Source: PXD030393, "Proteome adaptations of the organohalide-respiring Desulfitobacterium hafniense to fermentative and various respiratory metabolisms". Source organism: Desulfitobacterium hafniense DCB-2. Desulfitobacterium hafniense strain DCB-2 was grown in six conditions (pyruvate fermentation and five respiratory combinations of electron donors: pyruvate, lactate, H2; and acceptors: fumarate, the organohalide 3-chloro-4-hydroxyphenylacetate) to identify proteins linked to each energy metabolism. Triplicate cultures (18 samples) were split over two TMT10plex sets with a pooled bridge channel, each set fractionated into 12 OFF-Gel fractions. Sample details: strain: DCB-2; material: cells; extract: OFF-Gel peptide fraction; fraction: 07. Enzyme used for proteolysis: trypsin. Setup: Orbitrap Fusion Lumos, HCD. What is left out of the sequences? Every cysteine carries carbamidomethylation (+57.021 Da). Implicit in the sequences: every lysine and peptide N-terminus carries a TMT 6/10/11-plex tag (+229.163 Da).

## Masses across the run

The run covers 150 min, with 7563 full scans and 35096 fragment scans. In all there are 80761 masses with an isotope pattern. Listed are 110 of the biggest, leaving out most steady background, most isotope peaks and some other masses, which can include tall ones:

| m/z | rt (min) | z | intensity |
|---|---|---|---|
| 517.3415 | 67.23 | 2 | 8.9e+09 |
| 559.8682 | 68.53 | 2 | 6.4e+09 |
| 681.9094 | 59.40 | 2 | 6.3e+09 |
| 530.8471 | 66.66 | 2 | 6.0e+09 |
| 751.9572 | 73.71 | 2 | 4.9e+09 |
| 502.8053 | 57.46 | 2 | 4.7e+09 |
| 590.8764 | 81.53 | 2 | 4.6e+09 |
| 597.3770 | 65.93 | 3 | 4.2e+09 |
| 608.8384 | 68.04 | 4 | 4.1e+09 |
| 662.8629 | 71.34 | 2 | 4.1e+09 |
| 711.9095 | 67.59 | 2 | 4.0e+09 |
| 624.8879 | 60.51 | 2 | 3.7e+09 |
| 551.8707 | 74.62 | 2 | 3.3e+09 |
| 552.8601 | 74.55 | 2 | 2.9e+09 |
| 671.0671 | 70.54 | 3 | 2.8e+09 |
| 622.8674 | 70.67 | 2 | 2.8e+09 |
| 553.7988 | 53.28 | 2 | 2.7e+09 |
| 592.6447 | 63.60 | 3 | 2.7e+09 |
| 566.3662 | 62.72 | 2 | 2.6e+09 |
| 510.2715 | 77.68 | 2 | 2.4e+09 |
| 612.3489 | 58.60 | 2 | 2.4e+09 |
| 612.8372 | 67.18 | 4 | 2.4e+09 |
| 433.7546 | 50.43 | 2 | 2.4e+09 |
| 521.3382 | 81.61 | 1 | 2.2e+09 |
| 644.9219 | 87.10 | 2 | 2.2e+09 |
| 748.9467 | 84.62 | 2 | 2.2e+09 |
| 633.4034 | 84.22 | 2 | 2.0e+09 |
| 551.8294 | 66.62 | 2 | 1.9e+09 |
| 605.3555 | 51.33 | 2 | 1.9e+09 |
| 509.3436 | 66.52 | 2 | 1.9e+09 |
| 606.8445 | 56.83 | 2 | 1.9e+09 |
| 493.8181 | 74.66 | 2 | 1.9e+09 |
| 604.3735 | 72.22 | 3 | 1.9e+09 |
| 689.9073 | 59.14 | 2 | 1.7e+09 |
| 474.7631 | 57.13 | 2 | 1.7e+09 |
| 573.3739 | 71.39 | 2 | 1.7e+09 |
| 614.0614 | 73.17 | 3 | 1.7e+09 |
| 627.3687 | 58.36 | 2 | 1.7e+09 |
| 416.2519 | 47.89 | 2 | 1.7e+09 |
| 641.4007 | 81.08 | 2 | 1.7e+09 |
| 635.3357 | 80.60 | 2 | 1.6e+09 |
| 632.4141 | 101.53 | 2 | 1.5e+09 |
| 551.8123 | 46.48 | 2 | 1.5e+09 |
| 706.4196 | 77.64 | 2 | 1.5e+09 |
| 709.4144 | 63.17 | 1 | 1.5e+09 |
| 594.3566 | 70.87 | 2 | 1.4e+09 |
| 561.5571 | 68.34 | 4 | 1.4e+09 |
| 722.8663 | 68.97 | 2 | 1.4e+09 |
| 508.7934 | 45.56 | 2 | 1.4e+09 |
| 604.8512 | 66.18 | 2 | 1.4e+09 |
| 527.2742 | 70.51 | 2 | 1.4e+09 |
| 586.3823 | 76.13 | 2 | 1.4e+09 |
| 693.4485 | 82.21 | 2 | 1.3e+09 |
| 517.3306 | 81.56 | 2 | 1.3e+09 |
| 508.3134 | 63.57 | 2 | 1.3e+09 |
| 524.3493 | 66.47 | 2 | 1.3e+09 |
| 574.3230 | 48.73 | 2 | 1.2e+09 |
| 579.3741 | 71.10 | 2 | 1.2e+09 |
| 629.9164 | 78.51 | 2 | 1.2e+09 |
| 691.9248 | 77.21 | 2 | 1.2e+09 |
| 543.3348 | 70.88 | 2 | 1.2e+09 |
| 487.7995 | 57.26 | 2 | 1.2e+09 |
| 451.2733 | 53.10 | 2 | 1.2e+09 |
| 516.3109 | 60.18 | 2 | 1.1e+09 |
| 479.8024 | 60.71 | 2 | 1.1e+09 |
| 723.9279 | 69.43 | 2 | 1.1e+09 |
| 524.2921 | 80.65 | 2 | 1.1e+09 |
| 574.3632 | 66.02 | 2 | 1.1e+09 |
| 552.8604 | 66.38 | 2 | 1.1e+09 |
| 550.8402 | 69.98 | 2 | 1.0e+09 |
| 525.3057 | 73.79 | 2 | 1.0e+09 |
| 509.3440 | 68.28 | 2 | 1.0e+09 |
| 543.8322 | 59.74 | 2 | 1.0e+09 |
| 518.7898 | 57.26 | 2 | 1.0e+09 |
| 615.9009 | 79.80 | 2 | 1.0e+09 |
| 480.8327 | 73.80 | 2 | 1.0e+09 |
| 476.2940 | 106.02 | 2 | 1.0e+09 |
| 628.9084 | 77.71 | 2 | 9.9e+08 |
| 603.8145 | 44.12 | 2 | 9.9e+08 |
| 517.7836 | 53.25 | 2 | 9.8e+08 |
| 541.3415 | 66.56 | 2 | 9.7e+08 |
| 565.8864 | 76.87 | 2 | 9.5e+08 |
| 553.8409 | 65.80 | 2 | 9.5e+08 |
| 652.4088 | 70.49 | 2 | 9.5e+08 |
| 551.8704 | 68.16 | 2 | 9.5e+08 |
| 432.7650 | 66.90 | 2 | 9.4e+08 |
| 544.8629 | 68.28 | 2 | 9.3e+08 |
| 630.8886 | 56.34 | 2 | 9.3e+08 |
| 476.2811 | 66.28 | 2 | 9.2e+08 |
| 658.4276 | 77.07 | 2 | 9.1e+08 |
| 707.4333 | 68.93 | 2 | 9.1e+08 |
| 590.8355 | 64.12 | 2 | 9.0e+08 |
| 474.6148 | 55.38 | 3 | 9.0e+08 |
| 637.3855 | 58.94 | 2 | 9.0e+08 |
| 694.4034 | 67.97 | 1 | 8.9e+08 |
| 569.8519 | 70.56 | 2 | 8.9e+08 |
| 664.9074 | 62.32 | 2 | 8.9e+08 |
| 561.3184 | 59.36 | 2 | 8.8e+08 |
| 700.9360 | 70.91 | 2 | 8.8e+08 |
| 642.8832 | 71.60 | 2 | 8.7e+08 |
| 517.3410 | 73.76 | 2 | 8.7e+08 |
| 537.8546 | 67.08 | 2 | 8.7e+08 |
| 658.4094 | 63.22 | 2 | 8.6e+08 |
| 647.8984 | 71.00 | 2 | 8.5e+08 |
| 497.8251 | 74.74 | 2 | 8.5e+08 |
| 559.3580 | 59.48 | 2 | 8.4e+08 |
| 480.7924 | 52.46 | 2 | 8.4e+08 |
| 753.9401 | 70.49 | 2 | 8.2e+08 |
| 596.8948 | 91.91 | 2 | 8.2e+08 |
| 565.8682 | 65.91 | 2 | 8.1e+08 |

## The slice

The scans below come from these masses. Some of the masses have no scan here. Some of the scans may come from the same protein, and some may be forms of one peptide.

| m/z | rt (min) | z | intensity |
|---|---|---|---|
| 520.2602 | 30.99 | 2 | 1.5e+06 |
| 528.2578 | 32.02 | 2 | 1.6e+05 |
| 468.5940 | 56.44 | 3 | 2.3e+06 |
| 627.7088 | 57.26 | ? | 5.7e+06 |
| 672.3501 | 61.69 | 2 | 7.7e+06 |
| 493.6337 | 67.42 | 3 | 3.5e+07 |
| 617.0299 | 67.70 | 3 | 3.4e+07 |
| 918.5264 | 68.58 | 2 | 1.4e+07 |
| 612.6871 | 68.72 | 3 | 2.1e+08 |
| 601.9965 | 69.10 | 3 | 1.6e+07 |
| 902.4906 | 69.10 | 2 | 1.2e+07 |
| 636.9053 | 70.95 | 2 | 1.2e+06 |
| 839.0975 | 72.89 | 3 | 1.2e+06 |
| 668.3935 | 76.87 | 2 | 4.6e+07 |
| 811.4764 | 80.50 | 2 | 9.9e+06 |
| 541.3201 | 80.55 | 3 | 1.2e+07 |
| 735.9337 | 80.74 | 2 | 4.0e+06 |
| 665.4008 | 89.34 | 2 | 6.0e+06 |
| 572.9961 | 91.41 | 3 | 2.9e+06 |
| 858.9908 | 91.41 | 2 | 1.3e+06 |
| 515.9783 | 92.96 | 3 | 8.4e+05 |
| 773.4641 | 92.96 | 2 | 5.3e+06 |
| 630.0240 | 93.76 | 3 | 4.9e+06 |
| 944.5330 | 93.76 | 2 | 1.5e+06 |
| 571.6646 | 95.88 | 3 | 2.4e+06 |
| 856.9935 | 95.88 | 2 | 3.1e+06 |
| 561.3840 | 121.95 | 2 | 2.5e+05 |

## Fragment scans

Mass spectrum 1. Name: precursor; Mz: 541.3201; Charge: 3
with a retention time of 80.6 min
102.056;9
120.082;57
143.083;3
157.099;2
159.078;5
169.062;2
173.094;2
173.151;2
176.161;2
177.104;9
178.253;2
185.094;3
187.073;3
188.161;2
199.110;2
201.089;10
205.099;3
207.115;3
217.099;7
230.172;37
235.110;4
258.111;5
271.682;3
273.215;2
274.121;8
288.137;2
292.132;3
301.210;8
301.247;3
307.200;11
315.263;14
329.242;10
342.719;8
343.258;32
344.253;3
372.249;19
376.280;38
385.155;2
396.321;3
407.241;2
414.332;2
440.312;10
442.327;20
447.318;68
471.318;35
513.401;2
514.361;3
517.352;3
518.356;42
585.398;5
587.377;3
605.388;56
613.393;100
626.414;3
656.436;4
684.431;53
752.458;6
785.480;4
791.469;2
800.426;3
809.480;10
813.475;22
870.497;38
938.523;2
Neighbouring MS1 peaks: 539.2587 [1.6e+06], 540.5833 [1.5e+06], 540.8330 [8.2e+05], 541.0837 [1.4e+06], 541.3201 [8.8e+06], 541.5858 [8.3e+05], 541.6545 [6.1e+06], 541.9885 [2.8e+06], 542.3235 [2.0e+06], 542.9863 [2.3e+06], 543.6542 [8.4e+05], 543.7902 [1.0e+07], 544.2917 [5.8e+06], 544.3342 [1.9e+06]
Peak annotations: {"376.280": "y1", "447.318": "y2", "518.356": "y3", "605.388": "y4", "752.458": "y5", "809.480": "y6", "938.523": "y7", "301.210": "b1", "372.249": "b2", "471.318": "b3", "613.393": "b5", "684.431": "b6", "813.475": "b7", "870.497": "b8", "587.377": "y4-H2O", "791.469": "y6-H2O", "273.215": "a1", "344.253": "a2", "585.398": "a5", "656.436": "a6", "785.480": "a7", "143.083": "int. AA", "159.078": "int. SA", "169.062": "int. EG-H2O", "173.094": "int. AE-CO", "177.104": "int. GF-CO", "187.073": "int. EG", "201.089": "int. AE", "205.099": "int. GF", "207.115": "int. FS-CO", "217.099": "int. FS-H2O", "235.110": "int. FS", "258.111": "int. AEG", "274.121": "int. GFS-H2O", "292.132": "int. GFS", "102.056": "imm(E)", "120.082": "imm(F)", "230.172": "cleaved tag"}
Sequence: AAVAAAEGFSAAK
Confidence: secure

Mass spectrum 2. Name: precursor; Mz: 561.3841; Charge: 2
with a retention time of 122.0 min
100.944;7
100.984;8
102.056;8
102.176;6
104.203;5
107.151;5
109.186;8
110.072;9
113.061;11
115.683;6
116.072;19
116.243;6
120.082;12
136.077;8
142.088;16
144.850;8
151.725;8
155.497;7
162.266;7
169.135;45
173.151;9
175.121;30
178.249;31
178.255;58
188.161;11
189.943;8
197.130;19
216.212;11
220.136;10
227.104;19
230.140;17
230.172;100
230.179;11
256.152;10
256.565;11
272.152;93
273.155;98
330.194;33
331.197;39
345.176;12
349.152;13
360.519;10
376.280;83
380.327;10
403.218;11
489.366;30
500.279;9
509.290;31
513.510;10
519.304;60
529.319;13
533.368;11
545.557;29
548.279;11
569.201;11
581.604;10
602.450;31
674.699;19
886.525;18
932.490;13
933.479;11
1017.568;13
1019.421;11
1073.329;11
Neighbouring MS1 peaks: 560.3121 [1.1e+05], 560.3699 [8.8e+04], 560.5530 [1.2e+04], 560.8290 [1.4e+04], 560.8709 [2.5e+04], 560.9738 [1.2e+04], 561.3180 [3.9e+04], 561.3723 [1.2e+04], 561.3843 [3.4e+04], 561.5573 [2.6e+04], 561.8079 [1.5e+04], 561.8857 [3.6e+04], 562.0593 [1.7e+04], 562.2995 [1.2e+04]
Peak annotations: none made
Sequence: unidentified

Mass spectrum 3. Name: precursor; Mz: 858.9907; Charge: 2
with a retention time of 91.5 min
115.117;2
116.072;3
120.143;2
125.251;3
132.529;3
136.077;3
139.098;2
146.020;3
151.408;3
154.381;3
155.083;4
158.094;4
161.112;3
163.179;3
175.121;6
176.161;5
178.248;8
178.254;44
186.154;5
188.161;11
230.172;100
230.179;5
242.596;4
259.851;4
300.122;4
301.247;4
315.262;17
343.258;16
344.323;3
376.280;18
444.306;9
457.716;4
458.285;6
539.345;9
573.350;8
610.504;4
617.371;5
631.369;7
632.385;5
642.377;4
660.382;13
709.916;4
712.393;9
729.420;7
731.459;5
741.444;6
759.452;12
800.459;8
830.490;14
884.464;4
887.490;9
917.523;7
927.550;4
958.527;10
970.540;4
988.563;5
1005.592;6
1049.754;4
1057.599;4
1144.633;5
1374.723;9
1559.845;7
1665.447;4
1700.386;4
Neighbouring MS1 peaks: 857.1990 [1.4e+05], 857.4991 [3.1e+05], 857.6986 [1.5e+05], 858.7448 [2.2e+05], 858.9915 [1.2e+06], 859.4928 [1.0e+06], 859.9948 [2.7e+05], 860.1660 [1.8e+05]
Peak annotations: {"376.280": "y1", "539.345": "y2", "729.420": "y3", "800.459": "y4", "887.490": "y5", "958.527": "y6", "1057.599": "y7", "1144.633": "y8", "1374.723": "y10", "343.258": "b1", "444.306": "b2", "573.350": "b3", "660.382": "b4", "759.452": "b5", "830.490": "b6", "917.523": "b7", "988.563": "b8", "712.393": "y3-NH3", "642.377": "b4-H2O", "741.444": "b5-H2O", "315.262": "a1", "632.385": "a4", "731.459": "a5", "136.077": "imm(Y)", "230.172": "cleaved tag"}
Sequence: ITESVASAW[+3.9949]YK
Confidence: probable

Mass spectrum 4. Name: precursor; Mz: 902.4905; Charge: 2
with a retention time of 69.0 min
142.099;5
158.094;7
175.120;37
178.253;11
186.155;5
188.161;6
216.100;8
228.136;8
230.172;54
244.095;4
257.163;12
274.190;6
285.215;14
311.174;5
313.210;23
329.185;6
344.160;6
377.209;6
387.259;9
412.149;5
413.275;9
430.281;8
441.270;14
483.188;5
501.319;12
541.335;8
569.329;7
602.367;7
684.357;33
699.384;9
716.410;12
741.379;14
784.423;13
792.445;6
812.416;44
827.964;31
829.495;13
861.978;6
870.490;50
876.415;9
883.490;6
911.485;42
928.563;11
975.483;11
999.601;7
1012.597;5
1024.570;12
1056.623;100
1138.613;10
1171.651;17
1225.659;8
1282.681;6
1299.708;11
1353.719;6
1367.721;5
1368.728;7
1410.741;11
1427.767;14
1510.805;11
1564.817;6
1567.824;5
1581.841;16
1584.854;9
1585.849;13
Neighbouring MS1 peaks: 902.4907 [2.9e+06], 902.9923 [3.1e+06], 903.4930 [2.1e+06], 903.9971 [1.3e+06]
Peak annotations: {"175.120": "y1", "274.190": "y2", "430.281": "y4", "501.319": "y5", "602.367": "y6", "716.410": "y7", "829.495": "y8", "928.563": "y9", "999.601": "y10", "1056.623": "y11", "1171.651": "y12", "1299.708": "y13", "1427.767": "y14", "377.209": "b1", "876.415": "b6", "975.483": "b7", "158.094": "y1-NH3", "257.163": "y2-NH3", "699.384": "y7-NH3", "1282.681": "y13-NH3", "1410.741": "y14-NH3", "441.270": "b2-CH4SO", "569.329": "b3-CH4SO", "684.357": "b4-CH4SO", "741.379": "b5-CH4SO", "812.416": "b6-CH4SO", "911.485": "b7-CH4SO", "1024.570": "b8-CH4SO", "1138.613": "b9-CH4SO", "1367.721": "b12-CH4SO", "870.490": "prec-CH4SO(2+)", "228.136": "int. GAV", "244.095": "int. DGA", "311.174": "int. INT-H2O", "329.185": "int. INT", "344.160": "int. NTAG", "230.172": "cleaved tag", "1368.728": "b12-CH4SO+i"}
Sequence: M[+15.9949]QQDGAVINTAGVVR
Confidence: secure

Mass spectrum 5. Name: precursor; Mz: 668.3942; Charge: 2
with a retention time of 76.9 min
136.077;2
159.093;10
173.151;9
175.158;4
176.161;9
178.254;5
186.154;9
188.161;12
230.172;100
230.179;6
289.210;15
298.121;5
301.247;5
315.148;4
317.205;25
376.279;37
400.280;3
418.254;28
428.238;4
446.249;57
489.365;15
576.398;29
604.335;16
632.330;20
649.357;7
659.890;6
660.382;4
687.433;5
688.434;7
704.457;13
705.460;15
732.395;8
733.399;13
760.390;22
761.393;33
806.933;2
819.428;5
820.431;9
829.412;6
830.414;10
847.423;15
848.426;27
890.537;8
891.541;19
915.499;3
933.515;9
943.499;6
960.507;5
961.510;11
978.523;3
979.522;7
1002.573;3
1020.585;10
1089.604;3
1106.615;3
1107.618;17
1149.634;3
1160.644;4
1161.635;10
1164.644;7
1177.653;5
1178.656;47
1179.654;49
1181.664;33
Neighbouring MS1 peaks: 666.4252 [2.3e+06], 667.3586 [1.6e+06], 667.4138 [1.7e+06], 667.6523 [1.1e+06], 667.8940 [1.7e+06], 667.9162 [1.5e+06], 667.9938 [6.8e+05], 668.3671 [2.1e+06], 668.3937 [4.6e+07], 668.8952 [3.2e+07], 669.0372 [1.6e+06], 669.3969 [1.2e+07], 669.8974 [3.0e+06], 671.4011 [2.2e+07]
Peak annotations: {"376.279": "y1", "489.365": "y2", "576.398": "y3", "704.457": "y4", "890.537": "y5", "317.205": "b1", "446.249": "b2", "632.330": "b3", "760.390": "b4", "847.423": "b5", "960.507": "b6", "687.433": "y4-NH3", "428.238": "b2-H2O", "829.412": "b5-H2O", "289.210": "a1", "418.254": "a2", "604.335": "a3", "732.395": "a4", "819.428": "a5", "159.093": "imm(W)", "230.172": "cleaved tag"}
Sequence: SEWQSLK
Confidence: secure

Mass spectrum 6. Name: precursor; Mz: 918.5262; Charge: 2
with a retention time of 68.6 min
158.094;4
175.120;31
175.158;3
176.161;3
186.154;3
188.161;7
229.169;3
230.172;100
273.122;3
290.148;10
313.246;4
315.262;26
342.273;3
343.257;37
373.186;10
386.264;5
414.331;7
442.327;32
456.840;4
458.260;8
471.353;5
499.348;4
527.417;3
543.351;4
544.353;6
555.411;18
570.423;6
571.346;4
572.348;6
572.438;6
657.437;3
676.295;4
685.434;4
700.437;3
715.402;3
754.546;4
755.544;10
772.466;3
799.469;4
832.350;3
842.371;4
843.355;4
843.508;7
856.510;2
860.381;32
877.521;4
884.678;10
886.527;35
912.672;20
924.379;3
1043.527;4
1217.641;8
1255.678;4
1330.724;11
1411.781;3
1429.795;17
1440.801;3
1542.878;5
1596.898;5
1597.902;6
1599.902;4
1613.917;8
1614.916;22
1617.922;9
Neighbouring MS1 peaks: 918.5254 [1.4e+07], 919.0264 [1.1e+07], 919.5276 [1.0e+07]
Peak annotations: {"175.120": "y1", "290.148": "y2", "924.379": "y8", "343.257": "b1", "442.327": "b2", "555.411": "b3", "912.672": "b4", "700.437": "b9(2+)", "158.094": "y1-NH3", "273.122": "y2-NH3", "373.186": "y3-CH4SO", "676.295": "y6-CH4SO", "860.381": "y8-CH4SO", "1217.641": "y9-CH4SO", "1330.724": "y10-CH4SO", "1429.795": "y11-CH4SO", "315.262": "a1", "414.331": "a2", "527.417": "a3", "884.678": "a4", "886.527": "prec-CH4SO(2+)", "570.423": "int. VLK", "230.172": "cleaved tag"}
Sequence: IVLKPSSSEM[+15.9949]DR
Confidence: secure

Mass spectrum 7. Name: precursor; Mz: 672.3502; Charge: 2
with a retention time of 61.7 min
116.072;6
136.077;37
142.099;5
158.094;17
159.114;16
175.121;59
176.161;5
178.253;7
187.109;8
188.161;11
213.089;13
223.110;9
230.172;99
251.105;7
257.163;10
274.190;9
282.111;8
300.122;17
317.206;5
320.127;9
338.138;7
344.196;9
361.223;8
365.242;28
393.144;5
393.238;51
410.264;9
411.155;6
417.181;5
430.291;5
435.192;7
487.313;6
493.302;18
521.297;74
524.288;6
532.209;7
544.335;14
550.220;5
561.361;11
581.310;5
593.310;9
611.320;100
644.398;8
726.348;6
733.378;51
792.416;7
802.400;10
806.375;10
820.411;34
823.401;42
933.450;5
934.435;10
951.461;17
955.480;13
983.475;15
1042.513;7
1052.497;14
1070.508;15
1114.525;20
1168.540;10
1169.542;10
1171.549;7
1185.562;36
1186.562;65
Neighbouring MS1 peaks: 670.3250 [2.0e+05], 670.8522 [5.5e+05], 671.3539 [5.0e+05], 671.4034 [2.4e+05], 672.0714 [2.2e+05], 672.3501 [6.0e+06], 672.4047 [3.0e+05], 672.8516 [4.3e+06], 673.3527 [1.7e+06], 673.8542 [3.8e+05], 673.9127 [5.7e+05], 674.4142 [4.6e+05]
Peak annotations: {"175.121": "y1", "274.190": "y2", "361.223": "y3", "524.288": "y4", "611.320": "y5", "726.348": "y6", "823.401": "y7", "951.461": "y8", "393.238": "b1", "521.297": "b2", "733.378": "b4", "820.411": "b5", "983.475": "b6", "1070.508": "b7", "158.094": "y1-NH3", "257.163": "y2-NH3", "344.196": "y3-NH3", "593.310": "y5-H2O", "806.375": "y7-NH3", "933.450": "y8-H2O", "934.435": "y8-NH3", "802.400": "b5-H2O", "1052.497": "b7-H2O", "365.242": "a1", "493.302": "a2", "792.416": "a5", "955.480": "a6", "1042.513": "a7", "159.114": "int. SV-CO", "187.109": "int. SV", "213.089": "int. PD", "223.110": "int. SY-CO", "251.105": "int. SY", "282.111": "int. PDS-H2O", "300.122": "int. PDS", "320.127": "int. SYS-H2O", "338.138": "int. SYS", "550.220": "int. PDSYS", "136.077": "imm(Y)", "230.172": "cleaved tag"}
Sequence: YQPDSYSVR
Confidence: secure

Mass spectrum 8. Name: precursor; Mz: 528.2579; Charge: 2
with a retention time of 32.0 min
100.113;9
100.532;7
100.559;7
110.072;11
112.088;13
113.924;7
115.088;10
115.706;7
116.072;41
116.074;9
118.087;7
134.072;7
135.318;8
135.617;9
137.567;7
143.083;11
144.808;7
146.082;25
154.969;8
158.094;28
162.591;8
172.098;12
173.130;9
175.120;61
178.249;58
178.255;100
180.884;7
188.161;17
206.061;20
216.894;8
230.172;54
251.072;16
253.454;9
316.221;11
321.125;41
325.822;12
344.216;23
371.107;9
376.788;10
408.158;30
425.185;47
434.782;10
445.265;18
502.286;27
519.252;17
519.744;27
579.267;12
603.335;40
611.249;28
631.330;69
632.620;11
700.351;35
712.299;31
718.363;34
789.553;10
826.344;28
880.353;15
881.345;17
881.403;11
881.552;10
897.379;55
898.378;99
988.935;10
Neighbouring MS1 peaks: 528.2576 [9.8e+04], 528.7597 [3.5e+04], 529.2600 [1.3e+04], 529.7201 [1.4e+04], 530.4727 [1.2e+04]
Peak annotations: {"175.120": "y1", "425.185": "y3", "611.249": "y5", "712.299": "y6", "344.216": "b1", "445.265": "b2", "502.286": "b3", "631.330": "b4", "718.363": "b5", "158.094": "y1-NH3", "321.125": "y2-NH3", "408.158": "y3-NH3", "700.351": "b5-H2O", "316.221": "a1", "603.335": "a4", "519.252": "prec-H2O(2+)", "519.744": "prec-NH3(2+)", "112.088": "imm(R-NH3)", "230.172": "cleaved tag"}
Sequence: NTGESM[+31.9898]R
Confidence: probable

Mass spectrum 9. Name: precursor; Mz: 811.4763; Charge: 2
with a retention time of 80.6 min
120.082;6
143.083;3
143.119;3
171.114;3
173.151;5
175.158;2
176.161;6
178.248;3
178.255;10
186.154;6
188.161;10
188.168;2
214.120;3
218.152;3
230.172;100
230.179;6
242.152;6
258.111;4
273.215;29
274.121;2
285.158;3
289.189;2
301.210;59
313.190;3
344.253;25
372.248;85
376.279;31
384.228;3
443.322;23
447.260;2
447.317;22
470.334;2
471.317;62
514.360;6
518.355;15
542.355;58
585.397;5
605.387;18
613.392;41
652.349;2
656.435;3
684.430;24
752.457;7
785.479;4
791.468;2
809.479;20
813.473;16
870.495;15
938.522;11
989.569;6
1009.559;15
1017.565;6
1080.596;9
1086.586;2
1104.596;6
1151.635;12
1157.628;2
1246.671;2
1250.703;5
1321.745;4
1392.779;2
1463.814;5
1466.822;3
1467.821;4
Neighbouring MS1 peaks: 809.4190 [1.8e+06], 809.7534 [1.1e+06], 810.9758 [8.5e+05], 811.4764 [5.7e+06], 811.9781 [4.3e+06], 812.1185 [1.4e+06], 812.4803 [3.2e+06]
Same neutral mass as scan 1, in a different charge state and at about the same time. Shared peaks include scan 1's b8, y1, y2, y3, y4, y5, y6 and y7.
Peak annotations: {"376.279": "y1", "447.317": "y2", "518.355": "y3", "605.387": "y4", "752.457": "y5", "809.479": "y6", "938.522": "y7", "1009.559": "y8", "1080.596": "y9", "1151.635": "y10", "1250.703": "y11", "1321.745": "y12", "301.210": "b1", "372.248": "b2", "471.317": "b3", "542.355": "b4", "613.392": "b5", "684.430": "b6", "813.473": "b7", "870.495": "b8", "1017.565": "b9", "1104.596": "b10", "1246.671": "b12", "791.468": "y6-H2O", "1086.586": "b10-H2O", "1157.628": "b11-H2O", "273.215": "a1", "344.253": "a2", "443.322": "a3", "514.360": "a4", "585.397": "a5", "656.435": "a6", "785.479": "a7", "989.569": "a9", "143.083": "int. AA", "143.119": "int. AV-CO", "171.114": "int. AV", "214.120": "int. AAA", "242.152": "int. AVA", "258.111": "int. AEG", "313.190": "int. AVAA", "120.082": "imm(F)", "230.172": "cleaved tag"}
Sequence: AAVAAAEGFSAAK
Confidence: secure

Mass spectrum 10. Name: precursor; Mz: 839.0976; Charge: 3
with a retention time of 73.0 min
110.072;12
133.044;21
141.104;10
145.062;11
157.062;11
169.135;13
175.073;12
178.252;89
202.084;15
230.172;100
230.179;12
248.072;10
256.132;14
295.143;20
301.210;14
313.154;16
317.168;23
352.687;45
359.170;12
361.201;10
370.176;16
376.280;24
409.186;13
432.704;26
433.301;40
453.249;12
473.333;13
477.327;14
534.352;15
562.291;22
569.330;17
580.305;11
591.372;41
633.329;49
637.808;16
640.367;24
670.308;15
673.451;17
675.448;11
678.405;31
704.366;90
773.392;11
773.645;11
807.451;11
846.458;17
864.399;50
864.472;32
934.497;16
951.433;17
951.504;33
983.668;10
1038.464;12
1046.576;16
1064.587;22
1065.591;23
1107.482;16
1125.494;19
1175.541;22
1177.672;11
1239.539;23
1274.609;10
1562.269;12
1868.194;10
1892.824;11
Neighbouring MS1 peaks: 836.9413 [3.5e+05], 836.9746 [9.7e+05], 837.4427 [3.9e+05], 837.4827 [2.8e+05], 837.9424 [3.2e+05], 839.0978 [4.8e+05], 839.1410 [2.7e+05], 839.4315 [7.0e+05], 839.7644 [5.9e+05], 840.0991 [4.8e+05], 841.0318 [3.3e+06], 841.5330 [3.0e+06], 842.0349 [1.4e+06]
Peak annotations: {"376.280": "y1", "433.301": "y2", "534.352": "y3", "591.372": "y4", "678.405": "y5", "807.451": "y6", "864.472": "y7", "951.504": "y8", "1064.587": "y9", "1177.672": "y10", "301.210": "b1", "562.291": "b3", "633.329": "b4", "704.366": "b5", "864.399": "b6", "951.433": "b7", "1038.464": "b8", "1125.494": "b9", "1239.539": "b10", "846.458": "y7-H2O", "1046.576": "y9-H2O", "569.330": "b4-CH4SO", "640.367": "b5-CH4SO", "1107.482": "b9-H2O", "1175.541": "b10-CH4SO", "1274.609": "b11-CH4SO", "145.062": "int. SG", "157.062": "int. SS-H2O", "175.073": "int. SS", "202.084": "int. SN", "248.072": "int. CS", "133.044": "imm(C(cam))", "230.172": "cleaved tag", "1065.591": "y9+i"}
Sequence: AM[+15.9949]NAACSSSNVILSGESGTGK
Confidence: secure

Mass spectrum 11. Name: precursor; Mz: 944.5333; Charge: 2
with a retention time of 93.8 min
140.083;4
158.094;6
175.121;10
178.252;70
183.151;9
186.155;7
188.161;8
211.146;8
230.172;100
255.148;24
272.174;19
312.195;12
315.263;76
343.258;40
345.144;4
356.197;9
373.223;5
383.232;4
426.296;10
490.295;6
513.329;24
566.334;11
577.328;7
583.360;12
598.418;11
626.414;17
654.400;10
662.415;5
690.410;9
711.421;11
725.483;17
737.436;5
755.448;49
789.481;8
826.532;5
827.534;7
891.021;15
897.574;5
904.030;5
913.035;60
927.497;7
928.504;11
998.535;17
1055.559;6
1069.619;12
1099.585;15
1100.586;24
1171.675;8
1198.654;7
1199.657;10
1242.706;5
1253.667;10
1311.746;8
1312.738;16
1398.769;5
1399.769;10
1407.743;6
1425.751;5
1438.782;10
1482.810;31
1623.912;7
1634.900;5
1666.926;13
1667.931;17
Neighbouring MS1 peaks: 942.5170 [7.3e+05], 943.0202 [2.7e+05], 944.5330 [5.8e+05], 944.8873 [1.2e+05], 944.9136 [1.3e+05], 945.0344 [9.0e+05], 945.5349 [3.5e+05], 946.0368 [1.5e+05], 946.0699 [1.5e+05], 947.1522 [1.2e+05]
Peak annotations: {"175.121": "y1", "272.174": "y2", "373.223": "y3", "583.360": "y5", "654.400": "y6", "755.448": "y7", "927.497": "y9", "998.535": "y10", "1099.585": "y11", "1198.654": "y12", "1311.746": "y13", "1398.769": "y14", "343.258": "b1", "490.295": "b2", "577.328": "b3", "690.410": "b4", "789.481": "b5", "158.094": "y1-NH3", "255.148": "y2-NH3", "356.197": "y3-NH3", "566.334": "y5-NH3", "737.436": "y7-H2O", "426.296": "b2-CH4SO", "513.329": "b3-CH4SO", "626.414": "b4-CH4SO", "725.483": "b5-CH4SO", "826.532": "b6-CH4SO", "897.574": "b7-CH4SO", "1069.619": "b9-CH4SO", "315.263": "a1", "662.415": "a4", "312.195": "int. PLT", "345.144": "int. TAGD", "383.232": "int. TAPL", "230.172": "cleaved tag", "1199.657": "y12+i"}
Sequence: IM[+15.9949]SLVTAGDTAPLTPR
Confidence: secure

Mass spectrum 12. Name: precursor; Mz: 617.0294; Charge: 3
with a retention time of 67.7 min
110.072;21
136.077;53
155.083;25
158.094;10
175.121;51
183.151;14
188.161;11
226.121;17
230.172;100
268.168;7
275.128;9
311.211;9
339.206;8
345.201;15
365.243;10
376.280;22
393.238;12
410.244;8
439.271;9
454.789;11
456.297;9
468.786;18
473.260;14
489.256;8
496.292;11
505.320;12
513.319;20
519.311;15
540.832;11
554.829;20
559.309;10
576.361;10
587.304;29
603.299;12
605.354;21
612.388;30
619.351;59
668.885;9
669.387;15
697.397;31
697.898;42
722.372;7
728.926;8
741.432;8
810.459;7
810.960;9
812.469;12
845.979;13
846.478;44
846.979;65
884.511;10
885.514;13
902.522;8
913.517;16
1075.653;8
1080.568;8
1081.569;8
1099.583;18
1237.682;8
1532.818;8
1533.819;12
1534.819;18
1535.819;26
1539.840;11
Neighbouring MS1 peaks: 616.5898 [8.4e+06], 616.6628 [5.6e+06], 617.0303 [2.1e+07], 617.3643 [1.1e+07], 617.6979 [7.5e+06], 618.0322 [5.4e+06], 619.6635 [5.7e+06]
Peak annotations: {"175.121": "y1", "456.297": "y4", "513.319": "y5", "612.388": "y6", "741.432": "y7", "812.469": "y8", "913.517": "y9", "1099.583": "y11", "728.926": "y12(2+)", "393.238": "b1", "468.786": "b4(2+)", "519.311": "b5(2+)", "554.829": "b6(2+)", "619.351": "b7(2+)", "668.885": "b8(2+)", "697.397": "b9(2+)", "158.094": "y1-NH3", "439.271": "y4-NH3", "496.292": "y5-NH3", "1081.569": "y11-H2O", "365.243": "a1", "268.168": "int. GPL", "339.206": "int. GPLA", "136.077": "imm(Y)", "230.172": "cleaved tag", "669.387": "b8(2+)+i", "697.898": "b9(2+)+i"}
Sequence: YKGETAEVGPLAR
Confidence: secure

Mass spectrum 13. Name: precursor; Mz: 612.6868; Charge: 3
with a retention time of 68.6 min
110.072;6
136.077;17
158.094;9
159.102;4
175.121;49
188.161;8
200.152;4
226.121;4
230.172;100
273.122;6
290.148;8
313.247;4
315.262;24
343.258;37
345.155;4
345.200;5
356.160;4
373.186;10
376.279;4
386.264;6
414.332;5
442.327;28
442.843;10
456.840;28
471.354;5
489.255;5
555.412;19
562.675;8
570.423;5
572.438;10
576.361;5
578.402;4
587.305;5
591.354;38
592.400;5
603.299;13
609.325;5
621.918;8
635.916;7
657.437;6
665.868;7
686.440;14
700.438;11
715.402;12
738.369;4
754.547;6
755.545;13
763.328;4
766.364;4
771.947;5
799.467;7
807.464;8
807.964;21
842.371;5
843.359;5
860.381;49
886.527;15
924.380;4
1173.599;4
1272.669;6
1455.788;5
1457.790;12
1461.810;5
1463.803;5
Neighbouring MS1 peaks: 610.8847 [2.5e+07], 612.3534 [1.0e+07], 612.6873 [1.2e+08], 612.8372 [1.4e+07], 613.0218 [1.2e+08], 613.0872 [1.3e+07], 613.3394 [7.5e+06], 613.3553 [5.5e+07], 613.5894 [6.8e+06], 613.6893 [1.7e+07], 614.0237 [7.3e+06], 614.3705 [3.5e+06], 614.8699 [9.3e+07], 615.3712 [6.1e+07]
The same neutral mass as scan 6, in a different charge state and at about the same time. The peaks in common include that scan's b1, b2, b3, b9(2+), y1, y2 and y8.
Peak annotations: {"175.121": "y1", "290.148": "y2", "924.380": "y8", "343.258": "b1", "442.327": "b2", "555.412": "b3", "456.840": "b4(2+)", "592.400": "b7(2+)", "635.916": "b8(2+)", "700.438": "b9(2+)", "158.094": "y1-NH3", "273.122": "y2-NH3", "373.186": "y3-CH4SO", "763.328": "y7-CH4SO", "860.381": "y8-CH4SO", "315.262": "a1", "414.332": "a2", "591.354": "prec-CH4SO(3+)", "570.423": "int. VLK", "230.172": "cleaved tag"}
Sequence: IVLKPSSSEM[+15.9949]DR
Confidence: secure

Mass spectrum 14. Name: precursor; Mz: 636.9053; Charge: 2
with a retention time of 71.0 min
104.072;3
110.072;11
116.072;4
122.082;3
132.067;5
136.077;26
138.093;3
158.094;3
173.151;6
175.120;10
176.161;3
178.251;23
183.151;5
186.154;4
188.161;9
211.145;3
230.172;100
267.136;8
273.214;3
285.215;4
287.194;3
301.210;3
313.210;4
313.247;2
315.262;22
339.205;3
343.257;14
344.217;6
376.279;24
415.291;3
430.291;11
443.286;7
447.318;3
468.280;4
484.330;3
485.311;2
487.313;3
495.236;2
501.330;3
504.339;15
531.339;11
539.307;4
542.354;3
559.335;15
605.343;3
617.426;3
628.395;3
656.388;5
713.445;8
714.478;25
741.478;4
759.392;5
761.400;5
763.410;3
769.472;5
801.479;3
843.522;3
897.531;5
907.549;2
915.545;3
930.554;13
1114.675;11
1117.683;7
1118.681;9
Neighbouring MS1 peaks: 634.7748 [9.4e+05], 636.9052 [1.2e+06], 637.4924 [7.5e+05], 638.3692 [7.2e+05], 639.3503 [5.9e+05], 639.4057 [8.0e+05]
Peak annotations: {"376.279": "y1", "504.339": "y2", "617.426": "y3", "714.478": "y4", "843.522": "y5", "930.554": "y6", "343.257": "b1", "430.291": "b2", "559.335": "b3", "656.388": "b4", "769.472": "b5", "897.531": "b6", "487.313": "y2-NH3", "315.262": "a1", "531.339": "a3", "741.478": "a5", "628.395": "prec-NH3(2+)", "339.205": "int. PIQ", "230.172": "cleaved tag"}
Sequence: ISQ[+0.9840]PIQK
Confidence: secure

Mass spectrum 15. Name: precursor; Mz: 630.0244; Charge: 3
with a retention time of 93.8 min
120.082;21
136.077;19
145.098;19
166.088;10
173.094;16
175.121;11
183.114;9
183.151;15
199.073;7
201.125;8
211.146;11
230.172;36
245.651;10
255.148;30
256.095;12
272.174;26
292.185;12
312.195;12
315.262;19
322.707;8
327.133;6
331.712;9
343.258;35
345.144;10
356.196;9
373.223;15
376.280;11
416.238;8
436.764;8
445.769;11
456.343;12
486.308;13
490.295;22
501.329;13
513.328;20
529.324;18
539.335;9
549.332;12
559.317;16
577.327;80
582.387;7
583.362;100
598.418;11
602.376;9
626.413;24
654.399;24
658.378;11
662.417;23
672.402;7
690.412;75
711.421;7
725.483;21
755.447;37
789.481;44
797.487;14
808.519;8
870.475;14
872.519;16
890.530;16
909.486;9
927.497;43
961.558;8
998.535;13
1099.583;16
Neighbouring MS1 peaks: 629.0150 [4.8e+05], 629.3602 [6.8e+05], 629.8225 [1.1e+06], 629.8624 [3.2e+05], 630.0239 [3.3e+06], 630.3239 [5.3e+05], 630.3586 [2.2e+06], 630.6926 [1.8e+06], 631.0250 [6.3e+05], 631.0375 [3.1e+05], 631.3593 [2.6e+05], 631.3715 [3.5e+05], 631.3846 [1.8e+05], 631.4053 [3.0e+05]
The same neutral mass as scan 11, at another charge and at about the same time. The peaks in common include that scan's y2, y3, y5, y6, y7, y9, y10 and y11.
Peak annotations: {"175.121": "y1", "272.174": "y2", "373.223": "y3", "486.308": "y4", "583.362": "y5", "292.185": "y5(2+)", "654.399": "y6", "755.447": "y7", "870.475": "y8", "927.497": "y9", "998.535": "y10", "1099.583": "y11", "343.258": "b1", "490.295": "b2", "577.327": "b3", "690.412": "b4", "789.481": "b5", "890.530": "b6", "255.148": "y2-NH3", "356.196": "y3-NH3", "909.486": "y9-H2O", "513.328": "b3-CH4SO", "559.317": "b3-H2O", "626.413": "b4-CH4SO", "672.402": "b4-H2O", "725.483": "b5-CH4SO", "872.519": "b6-H2O", "315.262": "a1", "549.332": "a3", "662.417": "a4", "145.098": "int. TA-CO", "173.094": "int. TA", "183.114": "int. SL-H2O", "183.151": "int. PL-CO", "201.125": "int. SL", "211.146": "int. PL", "312.195": "int. PLT", "345.144": "int. TAGD", "230.172": "cleaved tag"}
Sequence: IM[+15.9949]SLVTAGDTAPLTPR
Confidence: secure

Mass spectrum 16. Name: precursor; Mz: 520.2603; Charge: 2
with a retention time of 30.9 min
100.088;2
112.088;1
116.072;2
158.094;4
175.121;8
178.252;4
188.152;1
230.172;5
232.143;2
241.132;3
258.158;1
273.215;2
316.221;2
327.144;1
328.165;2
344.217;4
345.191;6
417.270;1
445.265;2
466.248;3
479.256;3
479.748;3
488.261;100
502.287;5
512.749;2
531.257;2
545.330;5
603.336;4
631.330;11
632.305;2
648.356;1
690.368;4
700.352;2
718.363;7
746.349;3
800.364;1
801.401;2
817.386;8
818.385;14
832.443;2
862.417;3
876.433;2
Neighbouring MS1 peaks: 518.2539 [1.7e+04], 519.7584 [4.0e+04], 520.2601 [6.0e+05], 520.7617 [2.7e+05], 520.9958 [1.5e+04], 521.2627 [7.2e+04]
Against scan 8, this peptide measures about 16.00 Da lighter. Shared peaks include that scan's b1, b2, b3, b4, b5 and y1.
Peak annotations: {"175.121": "y1", "344.217": "b1", "445.265": "b2", "502.287": "b3", "631.330": "b4", "718.363": "b5", "158.094": "y1-NH3", "258.158": "y2-CH4SO", "345.191": "y3-CH4SO", "531.257": "y5-CH4SO", "632.305": "y6-CH4SO", "700.352": "b5-H2O", "801.401": "b6-CH4SO", "316.221": "a1", "417.270": "a2", "603.336": "a4", "690.368": "a5", "488.261": "prec-CH4SO(2+)", "112.088": "imm(R-NH3)", "230.172": "cleaved tag"}
Sequence: NTGESM[+15.9949]R
Confidence: secure

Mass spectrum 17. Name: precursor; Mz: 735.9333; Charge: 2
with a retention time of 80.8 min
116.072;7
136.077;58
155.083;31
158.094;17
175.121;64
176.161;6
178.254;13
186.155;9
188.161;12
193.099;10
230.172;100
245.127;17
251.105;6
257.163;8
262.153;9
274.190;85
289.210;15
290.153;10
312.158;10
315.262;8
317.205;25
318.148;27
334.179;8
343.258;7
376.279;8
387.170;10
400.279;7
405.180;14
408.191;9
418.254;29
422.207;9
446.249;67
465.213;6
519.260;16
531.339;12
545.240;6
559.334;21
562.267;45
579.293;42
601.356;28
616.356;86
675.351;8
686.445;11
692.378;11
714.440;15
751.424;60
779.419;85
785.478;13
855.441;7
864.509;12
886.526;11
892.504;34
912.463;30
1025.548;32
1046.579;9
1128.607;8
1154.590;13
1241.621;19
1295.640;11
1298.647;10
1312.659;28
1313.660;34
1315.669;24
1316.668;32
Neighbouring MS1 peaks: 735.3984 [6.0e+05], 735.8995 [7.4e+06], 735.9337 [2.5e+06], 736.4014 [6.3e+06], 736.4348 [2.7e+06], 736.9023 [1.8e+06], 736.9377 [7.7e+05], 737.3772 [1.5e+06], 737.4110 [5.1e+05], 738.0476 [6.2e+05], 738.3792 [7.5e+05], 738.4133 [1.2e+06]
Peak annotations: {"175.121": "y1", "274.190": "y2", "1128.607": "y11", "343.258": "b1", "400.279": "b2", "601.356": "b4", "714.440": "b5", "785.478": "b6", "886.526": "b7", "158.094": "y1-NH3", "257.163": "y2-NH3", "315.262": "a1", "686.445": "a5", "230.172": "cleaved tag"}
Sequence: IGSNIATPVDVR
Confidence: secure

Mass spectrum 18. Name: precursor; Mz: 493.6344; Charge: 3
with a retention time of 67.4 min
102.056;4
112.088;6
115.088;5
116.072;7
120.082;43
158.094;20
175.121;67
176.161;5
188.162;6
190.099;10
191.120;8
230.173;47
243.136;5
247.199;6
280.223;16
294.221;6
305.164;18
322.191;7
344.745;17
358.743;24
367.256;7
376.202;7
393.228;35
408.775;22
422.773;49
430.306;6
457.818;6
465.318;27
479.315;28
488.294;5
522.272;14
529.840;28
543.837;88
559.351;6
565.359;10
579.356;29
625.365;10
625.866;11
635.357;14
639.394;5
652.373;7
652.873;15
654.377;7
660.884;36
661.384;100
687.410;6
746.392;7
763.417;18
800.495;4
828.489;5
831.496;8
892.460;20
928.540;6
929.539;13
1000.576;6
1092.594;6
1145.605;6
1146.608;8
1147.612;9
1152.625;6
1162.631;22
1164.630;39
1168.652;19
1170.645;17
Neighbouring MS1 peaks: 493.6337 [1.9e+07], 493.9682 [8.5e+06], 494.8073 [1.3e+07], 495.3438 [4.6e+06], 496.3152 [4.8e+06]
Peak annotations: {"175.121": "y1", "322.191": "y2", "393.228": "y3", "522.272": "y4", "635.357": "y5", "763.417": "y6", "892.460": "y7", "294.221": "b1(2+)", "358.743": "b2(2+)", "422.773": "b3(2+)", "479.315": "b4(2+)", "543.837": "b5(2+)", "579.356": "b6(2+)", "158.094": "y1-NH3", "305.164": "y2-NH3", "376.202": "y3-NH3", "746.392": "y6-NH3", "243.136": "int. LE", "102.056": "imm(E)", "112.088": "imm(R-NH3)", "120.082": "imm(F)", "230.173": "cleaved tag"}
Sequence: KEQLEAFR
Confidence: secure

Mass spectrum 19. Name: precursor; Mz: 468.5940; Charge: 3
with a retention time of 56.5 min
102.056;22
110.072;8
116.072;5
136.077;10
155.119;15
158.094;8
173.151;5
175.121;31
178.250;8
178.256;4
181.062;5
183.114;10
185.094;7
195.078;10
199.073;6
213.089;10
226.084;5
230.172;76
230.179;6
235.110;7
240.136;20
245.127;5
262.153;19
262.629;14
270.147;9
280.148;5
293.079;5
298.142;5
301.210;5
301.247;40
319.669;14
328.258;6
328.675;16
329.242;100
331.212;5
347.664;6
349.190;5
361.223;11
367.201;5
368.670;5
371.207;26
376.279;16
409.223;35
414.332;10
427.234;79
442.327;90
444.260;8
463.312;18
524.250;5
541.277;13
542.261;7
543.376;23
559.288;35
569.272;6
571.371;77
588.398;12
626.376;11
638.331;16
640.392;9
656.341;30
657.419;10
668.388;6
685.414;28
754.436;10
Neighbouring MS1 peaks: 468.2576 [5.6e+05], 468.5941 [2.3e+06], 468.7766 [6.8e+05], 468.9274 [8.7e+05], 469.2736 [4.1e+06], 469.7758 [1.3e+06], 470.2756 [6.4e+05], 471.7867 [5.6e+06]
Peak annotations: none made
Sequence: unknown

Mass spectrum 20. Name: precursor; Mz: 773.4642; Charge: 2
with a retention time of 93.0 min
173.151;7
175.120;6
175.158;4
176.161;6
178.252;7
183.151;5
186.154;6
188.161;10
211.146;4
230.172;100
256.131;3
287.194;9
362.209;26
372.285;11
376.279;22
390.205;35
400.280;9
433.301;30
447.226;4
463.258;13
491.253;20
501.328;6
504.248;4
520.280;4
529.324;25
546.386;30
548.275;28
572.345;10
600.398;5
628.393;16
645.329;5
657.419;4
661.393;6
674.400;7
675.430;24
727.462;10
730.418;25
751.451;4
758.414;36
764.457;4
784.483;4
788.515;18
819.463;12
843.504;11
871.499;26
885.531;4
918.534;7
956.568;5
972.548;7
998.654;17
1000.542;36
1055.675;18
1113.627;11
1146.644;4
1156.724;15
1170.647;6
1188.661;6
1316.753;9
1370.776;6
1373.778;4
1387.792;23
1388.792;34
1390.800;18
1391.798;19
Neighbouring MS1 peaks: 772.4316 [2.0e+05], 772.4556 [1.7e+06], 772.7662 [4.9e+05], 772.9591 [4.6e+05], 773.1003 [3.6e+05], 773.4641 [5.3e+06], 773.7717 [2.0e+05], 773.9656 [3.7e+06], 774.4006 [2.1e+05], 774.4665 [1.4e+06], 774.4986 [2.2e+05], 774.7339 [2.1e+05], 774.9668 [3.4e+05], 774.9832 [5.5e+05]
Peak annotations: {"376.279": "y1", "433.301": "y2", "546.386": "y3", "675.430": "y4", "788.515": "y5", "998.654": "y7", "1055.675": "y8", "1156.724": "y9", "390.205": "b1", "491.253": "b2", "548.275": "b3", "645.329": "b4", "758.414": "b5", "871.499": "b6", "1000.542": "b7", "1113.627": "b8", "1170.647": "b9", "657.419": "y4-H2O", "362.209": "a1", "463.258": "a2", "520.280": "a3", "730.418": "a5", "843.504": "a6", "972.548": "a7", "764.457": "prec-H2O(2+)", "183.151": "int. PL-CO", "211.146": "int. PL", "256.131": "int. TGP", "230.172": "cleaved tag"}
Sequence: CTGPLLELGK
Confidence: secure

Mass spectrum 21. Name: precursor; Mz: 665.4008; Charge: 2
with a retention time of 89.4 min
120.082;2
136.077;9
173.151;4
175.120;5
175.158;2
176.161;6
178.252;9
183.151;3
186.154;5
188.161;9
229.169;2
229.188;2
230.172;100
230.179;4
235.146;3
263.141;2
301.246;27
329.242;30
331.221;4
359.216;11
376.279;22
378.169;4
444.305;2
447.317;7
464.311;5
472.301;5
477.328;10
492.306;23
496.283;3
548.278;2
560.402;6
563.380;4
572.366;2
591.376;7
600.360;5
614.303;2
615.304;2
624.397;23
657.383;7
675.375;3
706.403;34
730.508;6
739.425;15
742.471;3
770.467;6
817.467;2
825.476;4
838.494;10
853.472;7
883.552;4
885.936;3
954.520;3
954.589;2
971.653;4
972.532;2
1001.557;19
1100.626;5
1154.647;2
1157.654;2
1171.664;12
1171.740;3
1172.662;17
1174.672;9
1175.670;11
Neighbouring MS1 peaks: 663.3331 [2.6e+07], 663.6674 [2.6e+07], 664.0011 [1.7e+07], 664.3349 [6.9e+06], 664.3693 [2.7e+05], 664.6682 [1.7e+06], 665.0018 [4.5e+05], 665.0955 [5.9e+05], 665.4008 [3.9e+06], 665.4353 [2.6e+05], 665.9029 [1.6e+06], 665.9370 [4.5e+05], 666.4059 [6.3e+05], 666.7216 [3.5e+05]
Peak annotations: {"376.279": "y1", "477.328": "y2", "624.397": "y3", "739.425": "y4", "838.494": "y5", "1001.557": "y6", "329.242": "b1", "492.306": "b2", "591.376": "b3", "706.403": "b4", "853.472": "b5", "954.520": "b6", "301.246": "a1", "464.311": "a2", "563.380": "a3", "825.476": "a5", "235.146": "int. YV-CO", "263.141": "int. YV", "378.169": "int. YVD", "120.082": "imm(F)", "136.077": "imm(Y)", "230.172": "cleaved tag"}
Sequence: VYVDFTK
Confidence: secure

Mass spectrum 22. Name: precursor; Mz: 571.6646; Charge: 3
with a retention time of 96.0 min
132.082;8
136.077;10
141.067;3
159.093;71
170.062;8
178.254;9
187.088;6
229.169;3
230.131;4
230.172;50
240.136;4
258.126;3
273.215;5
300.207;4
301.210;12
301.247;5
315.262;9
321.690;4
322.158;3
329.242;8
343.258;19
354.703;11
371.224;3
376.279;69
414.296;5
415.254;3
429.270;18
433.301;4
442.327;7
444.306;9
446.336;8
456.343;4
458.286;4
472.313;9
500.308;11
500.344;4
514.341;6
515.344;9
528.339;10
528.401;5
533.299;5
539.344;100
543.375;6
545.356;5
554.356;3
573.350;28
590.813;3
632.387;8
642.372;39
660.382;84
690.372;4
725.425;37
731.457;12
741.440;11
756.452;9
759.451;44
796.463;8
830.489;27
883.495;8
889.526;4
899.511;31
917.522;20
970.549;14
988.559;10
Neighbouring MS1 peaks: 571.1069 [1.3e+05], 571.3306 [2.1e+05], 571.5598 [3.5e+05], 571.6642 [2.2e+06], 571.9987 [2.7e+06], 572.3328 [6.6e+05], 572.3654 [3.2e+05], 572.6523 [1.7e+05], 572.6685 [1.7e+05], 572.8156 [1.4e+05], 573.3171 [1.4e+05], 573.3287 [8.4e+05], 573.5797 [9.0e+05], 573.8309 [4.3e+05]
Compared with scan 3, this peptide measures about 3.99 Da lighter. The peaks in common include that scan's b3, b4, b5, b6, b7, b8, y1 and y2. Shifted by that mass: that scan's y3 to 725.425, y4 to 796.463, y5 to 883.495.
Peak annotations: {"376.279": "y1", "539.344": "y2", "725.425": "y3", "796.463": "y4", "883.495": "y5", "343.258": "b1", "444.306": "b2", "573.350": "b3", "660.382": "b4", "759.451": "b5", "830.489": "b6", "917.522": "b7", "988.559": "b8", "354.703": "y3-NH3(2+)", "642.372": "b4-H2O", "741.440": "b5-H2O", "899.511": "b7-H2O", "970.549": "b8-H2O", "315.262": "a1", "545.356": "a3", "632.387": "a4", "731.457": "a5", "889.526": "a7", "230.131": "int. AW-CO", "258.126": "int. AW", "136.077": "imm(Y)", "159.093": "imm(W)", "230.172": "cleaved tag"}
Sequence: ITESVASAWYK
Confidence: secure

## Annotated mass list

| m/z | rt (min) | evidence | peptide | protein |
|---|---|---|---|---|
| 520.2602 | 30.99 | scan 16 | NTGESM[+15.9949]R | Formylmethanofuran dehydrogenase subunit E region (B8G1P0) |
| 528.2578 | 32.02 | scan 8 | NTGESM[+31.9898]R | Formylmethanofuran dehydrogenase subunit E region (B8G1P0) |
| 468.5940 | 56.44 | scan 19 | unlabelled | - |
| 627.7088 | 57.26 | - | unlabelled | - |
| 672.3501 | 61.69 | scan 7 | YQPDSYSVR | Nickel-dependent hydrogenase large subunit (B8G2D8) |
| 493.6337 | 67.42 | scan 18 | KEQLEAFR | Nickel-dependent hydrogenase large subunit (B8G2D8) |
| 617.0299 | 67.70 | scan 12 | YKGETAEVGPLAR | Nickel-dependent hydrogenase large subunit (B8G2D8) |
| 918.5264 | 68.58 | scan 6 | IVLKPSSSEM[+15.9949]DR | Formylmethanofuran dehydrogenase subunit E region (B8G1P0) |
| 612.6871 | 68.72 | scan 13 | IVLKPSSSEM[+15.9949]DR | Formylmethanofuran dehydrogenase subunit E region (B8G1P0) |
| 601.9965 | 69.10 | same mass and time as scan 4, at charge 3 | M[+15.9949]QQDGAVINTAGVVR | Methyl-accepting chemotaxis sensory transducer (B8G0T2) |
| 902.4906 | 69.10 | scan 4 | M[+15.9949]QQDGAVINTAGVVR | Methyl-accepting chemotaxis sensory transducer (B8G0T2) |
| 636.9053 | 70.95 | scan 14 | ISQ[+0.9840]PIQK | Methyl-accepting chemotaxis sensory transducer (B8G0T2) |
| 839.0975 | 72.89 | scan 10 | AM[+15.9949]NAACSSSNVILSGESGTGK | Sigma54 specific transcriptional regulator, Fis family (B8G0V4) |
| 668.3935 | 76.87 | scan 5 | SEWQSLK | Methyl-accepting chemotaxis sensory transducer (B8G0T2) |
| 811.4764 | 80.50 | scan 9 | AAVAAAEGFSAAK | Methyl-accepting chemotaxis sensory transducer (B8G0T2) |
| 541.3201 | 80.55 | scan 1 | AAVAAAEGFSAAK | Methyl-accepting chemotaxis sensory transducer (B8G0T2) |
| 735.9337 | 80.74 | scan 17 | IGSNIATPVDVR | Sigma54 specific transcriptional regulator, Fis family (B8G0V4) |
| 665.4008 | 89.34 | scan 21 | VYVDFTK | GerMN domain-containing protein (B8FY72) |
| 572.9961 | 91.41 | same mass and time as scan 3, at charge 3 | ITESVASAW[+3.9949]YK | Nickel-dependent hydrogenase large subunit (B8G2D8) |
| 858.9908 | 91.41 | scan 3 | ITESVASAW[+3.9949]YK | Nickel-dependent hydrogenase large subunit (B8G2D8) |
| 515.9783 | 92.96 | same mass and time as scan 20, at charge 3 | CTGPLLELGK | Nickel-dependent hydrogenase large subunit (B8G2D8) |
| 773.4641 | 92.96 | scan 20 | CTGPLLELGK | Nickel-dependent hydrogenase large subunit (B8G2D8) |
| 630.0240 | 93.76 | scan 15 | IM[+15.9949]SLVTAGDTAPLTPR | Nickel-dependent hydrogenase large subunit (B8G2D8) |
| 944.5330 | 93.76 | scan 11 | IM[+15.9949]SLVTAGDTAPLTPR | Nickel-dependent hydrogenase large subunit (B8G2D8) |
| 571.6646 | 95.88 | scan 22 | ITESVASAWYK | Nickel-dependent hydrogenase large subunit (B8G2D8) |
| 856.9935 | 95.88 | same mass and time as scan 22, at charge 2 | ITESVASAWYK | Nickel-dependent hydrogenase large subunit (B8G2D8) |
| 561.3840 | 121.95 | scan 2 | unlabelled | - |

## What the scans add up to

- Scans 1, 4, 5, 9 and 14: 4 peptides of Methyl-accepting chemotaxis sensory transducer (Dhaf_0283, B8G0T2). These scans cover residues 39-53, 109-115, 143-155 and 185-191 of its 541 residues.
- Scans 3, 7, 11, 12, 15, 18, 20 and 22: 6 peptides of Nickel-dependent hydrogenase large subunit (Dhaf_3270, B8G2D8). These scans cover residues 139-163, 213-220, 242-251, 299-309 and 339-351 of its 517 residues.
- Scans 6, 8, 13 and 16: 2 peptides of Formylmethanofuran dehydrogenase subunit E region (Dhaf_0346, B8G1P0). These scans cover residues 87-105 of its 174 residues.
- Scans 10 and 17: 2 peptides of Sigma54 specific transcriptional regulator, Fis family (Dhaf_0306, B8G0V4). These scans cover residues 361-381 and 472-483 of its 657 residues.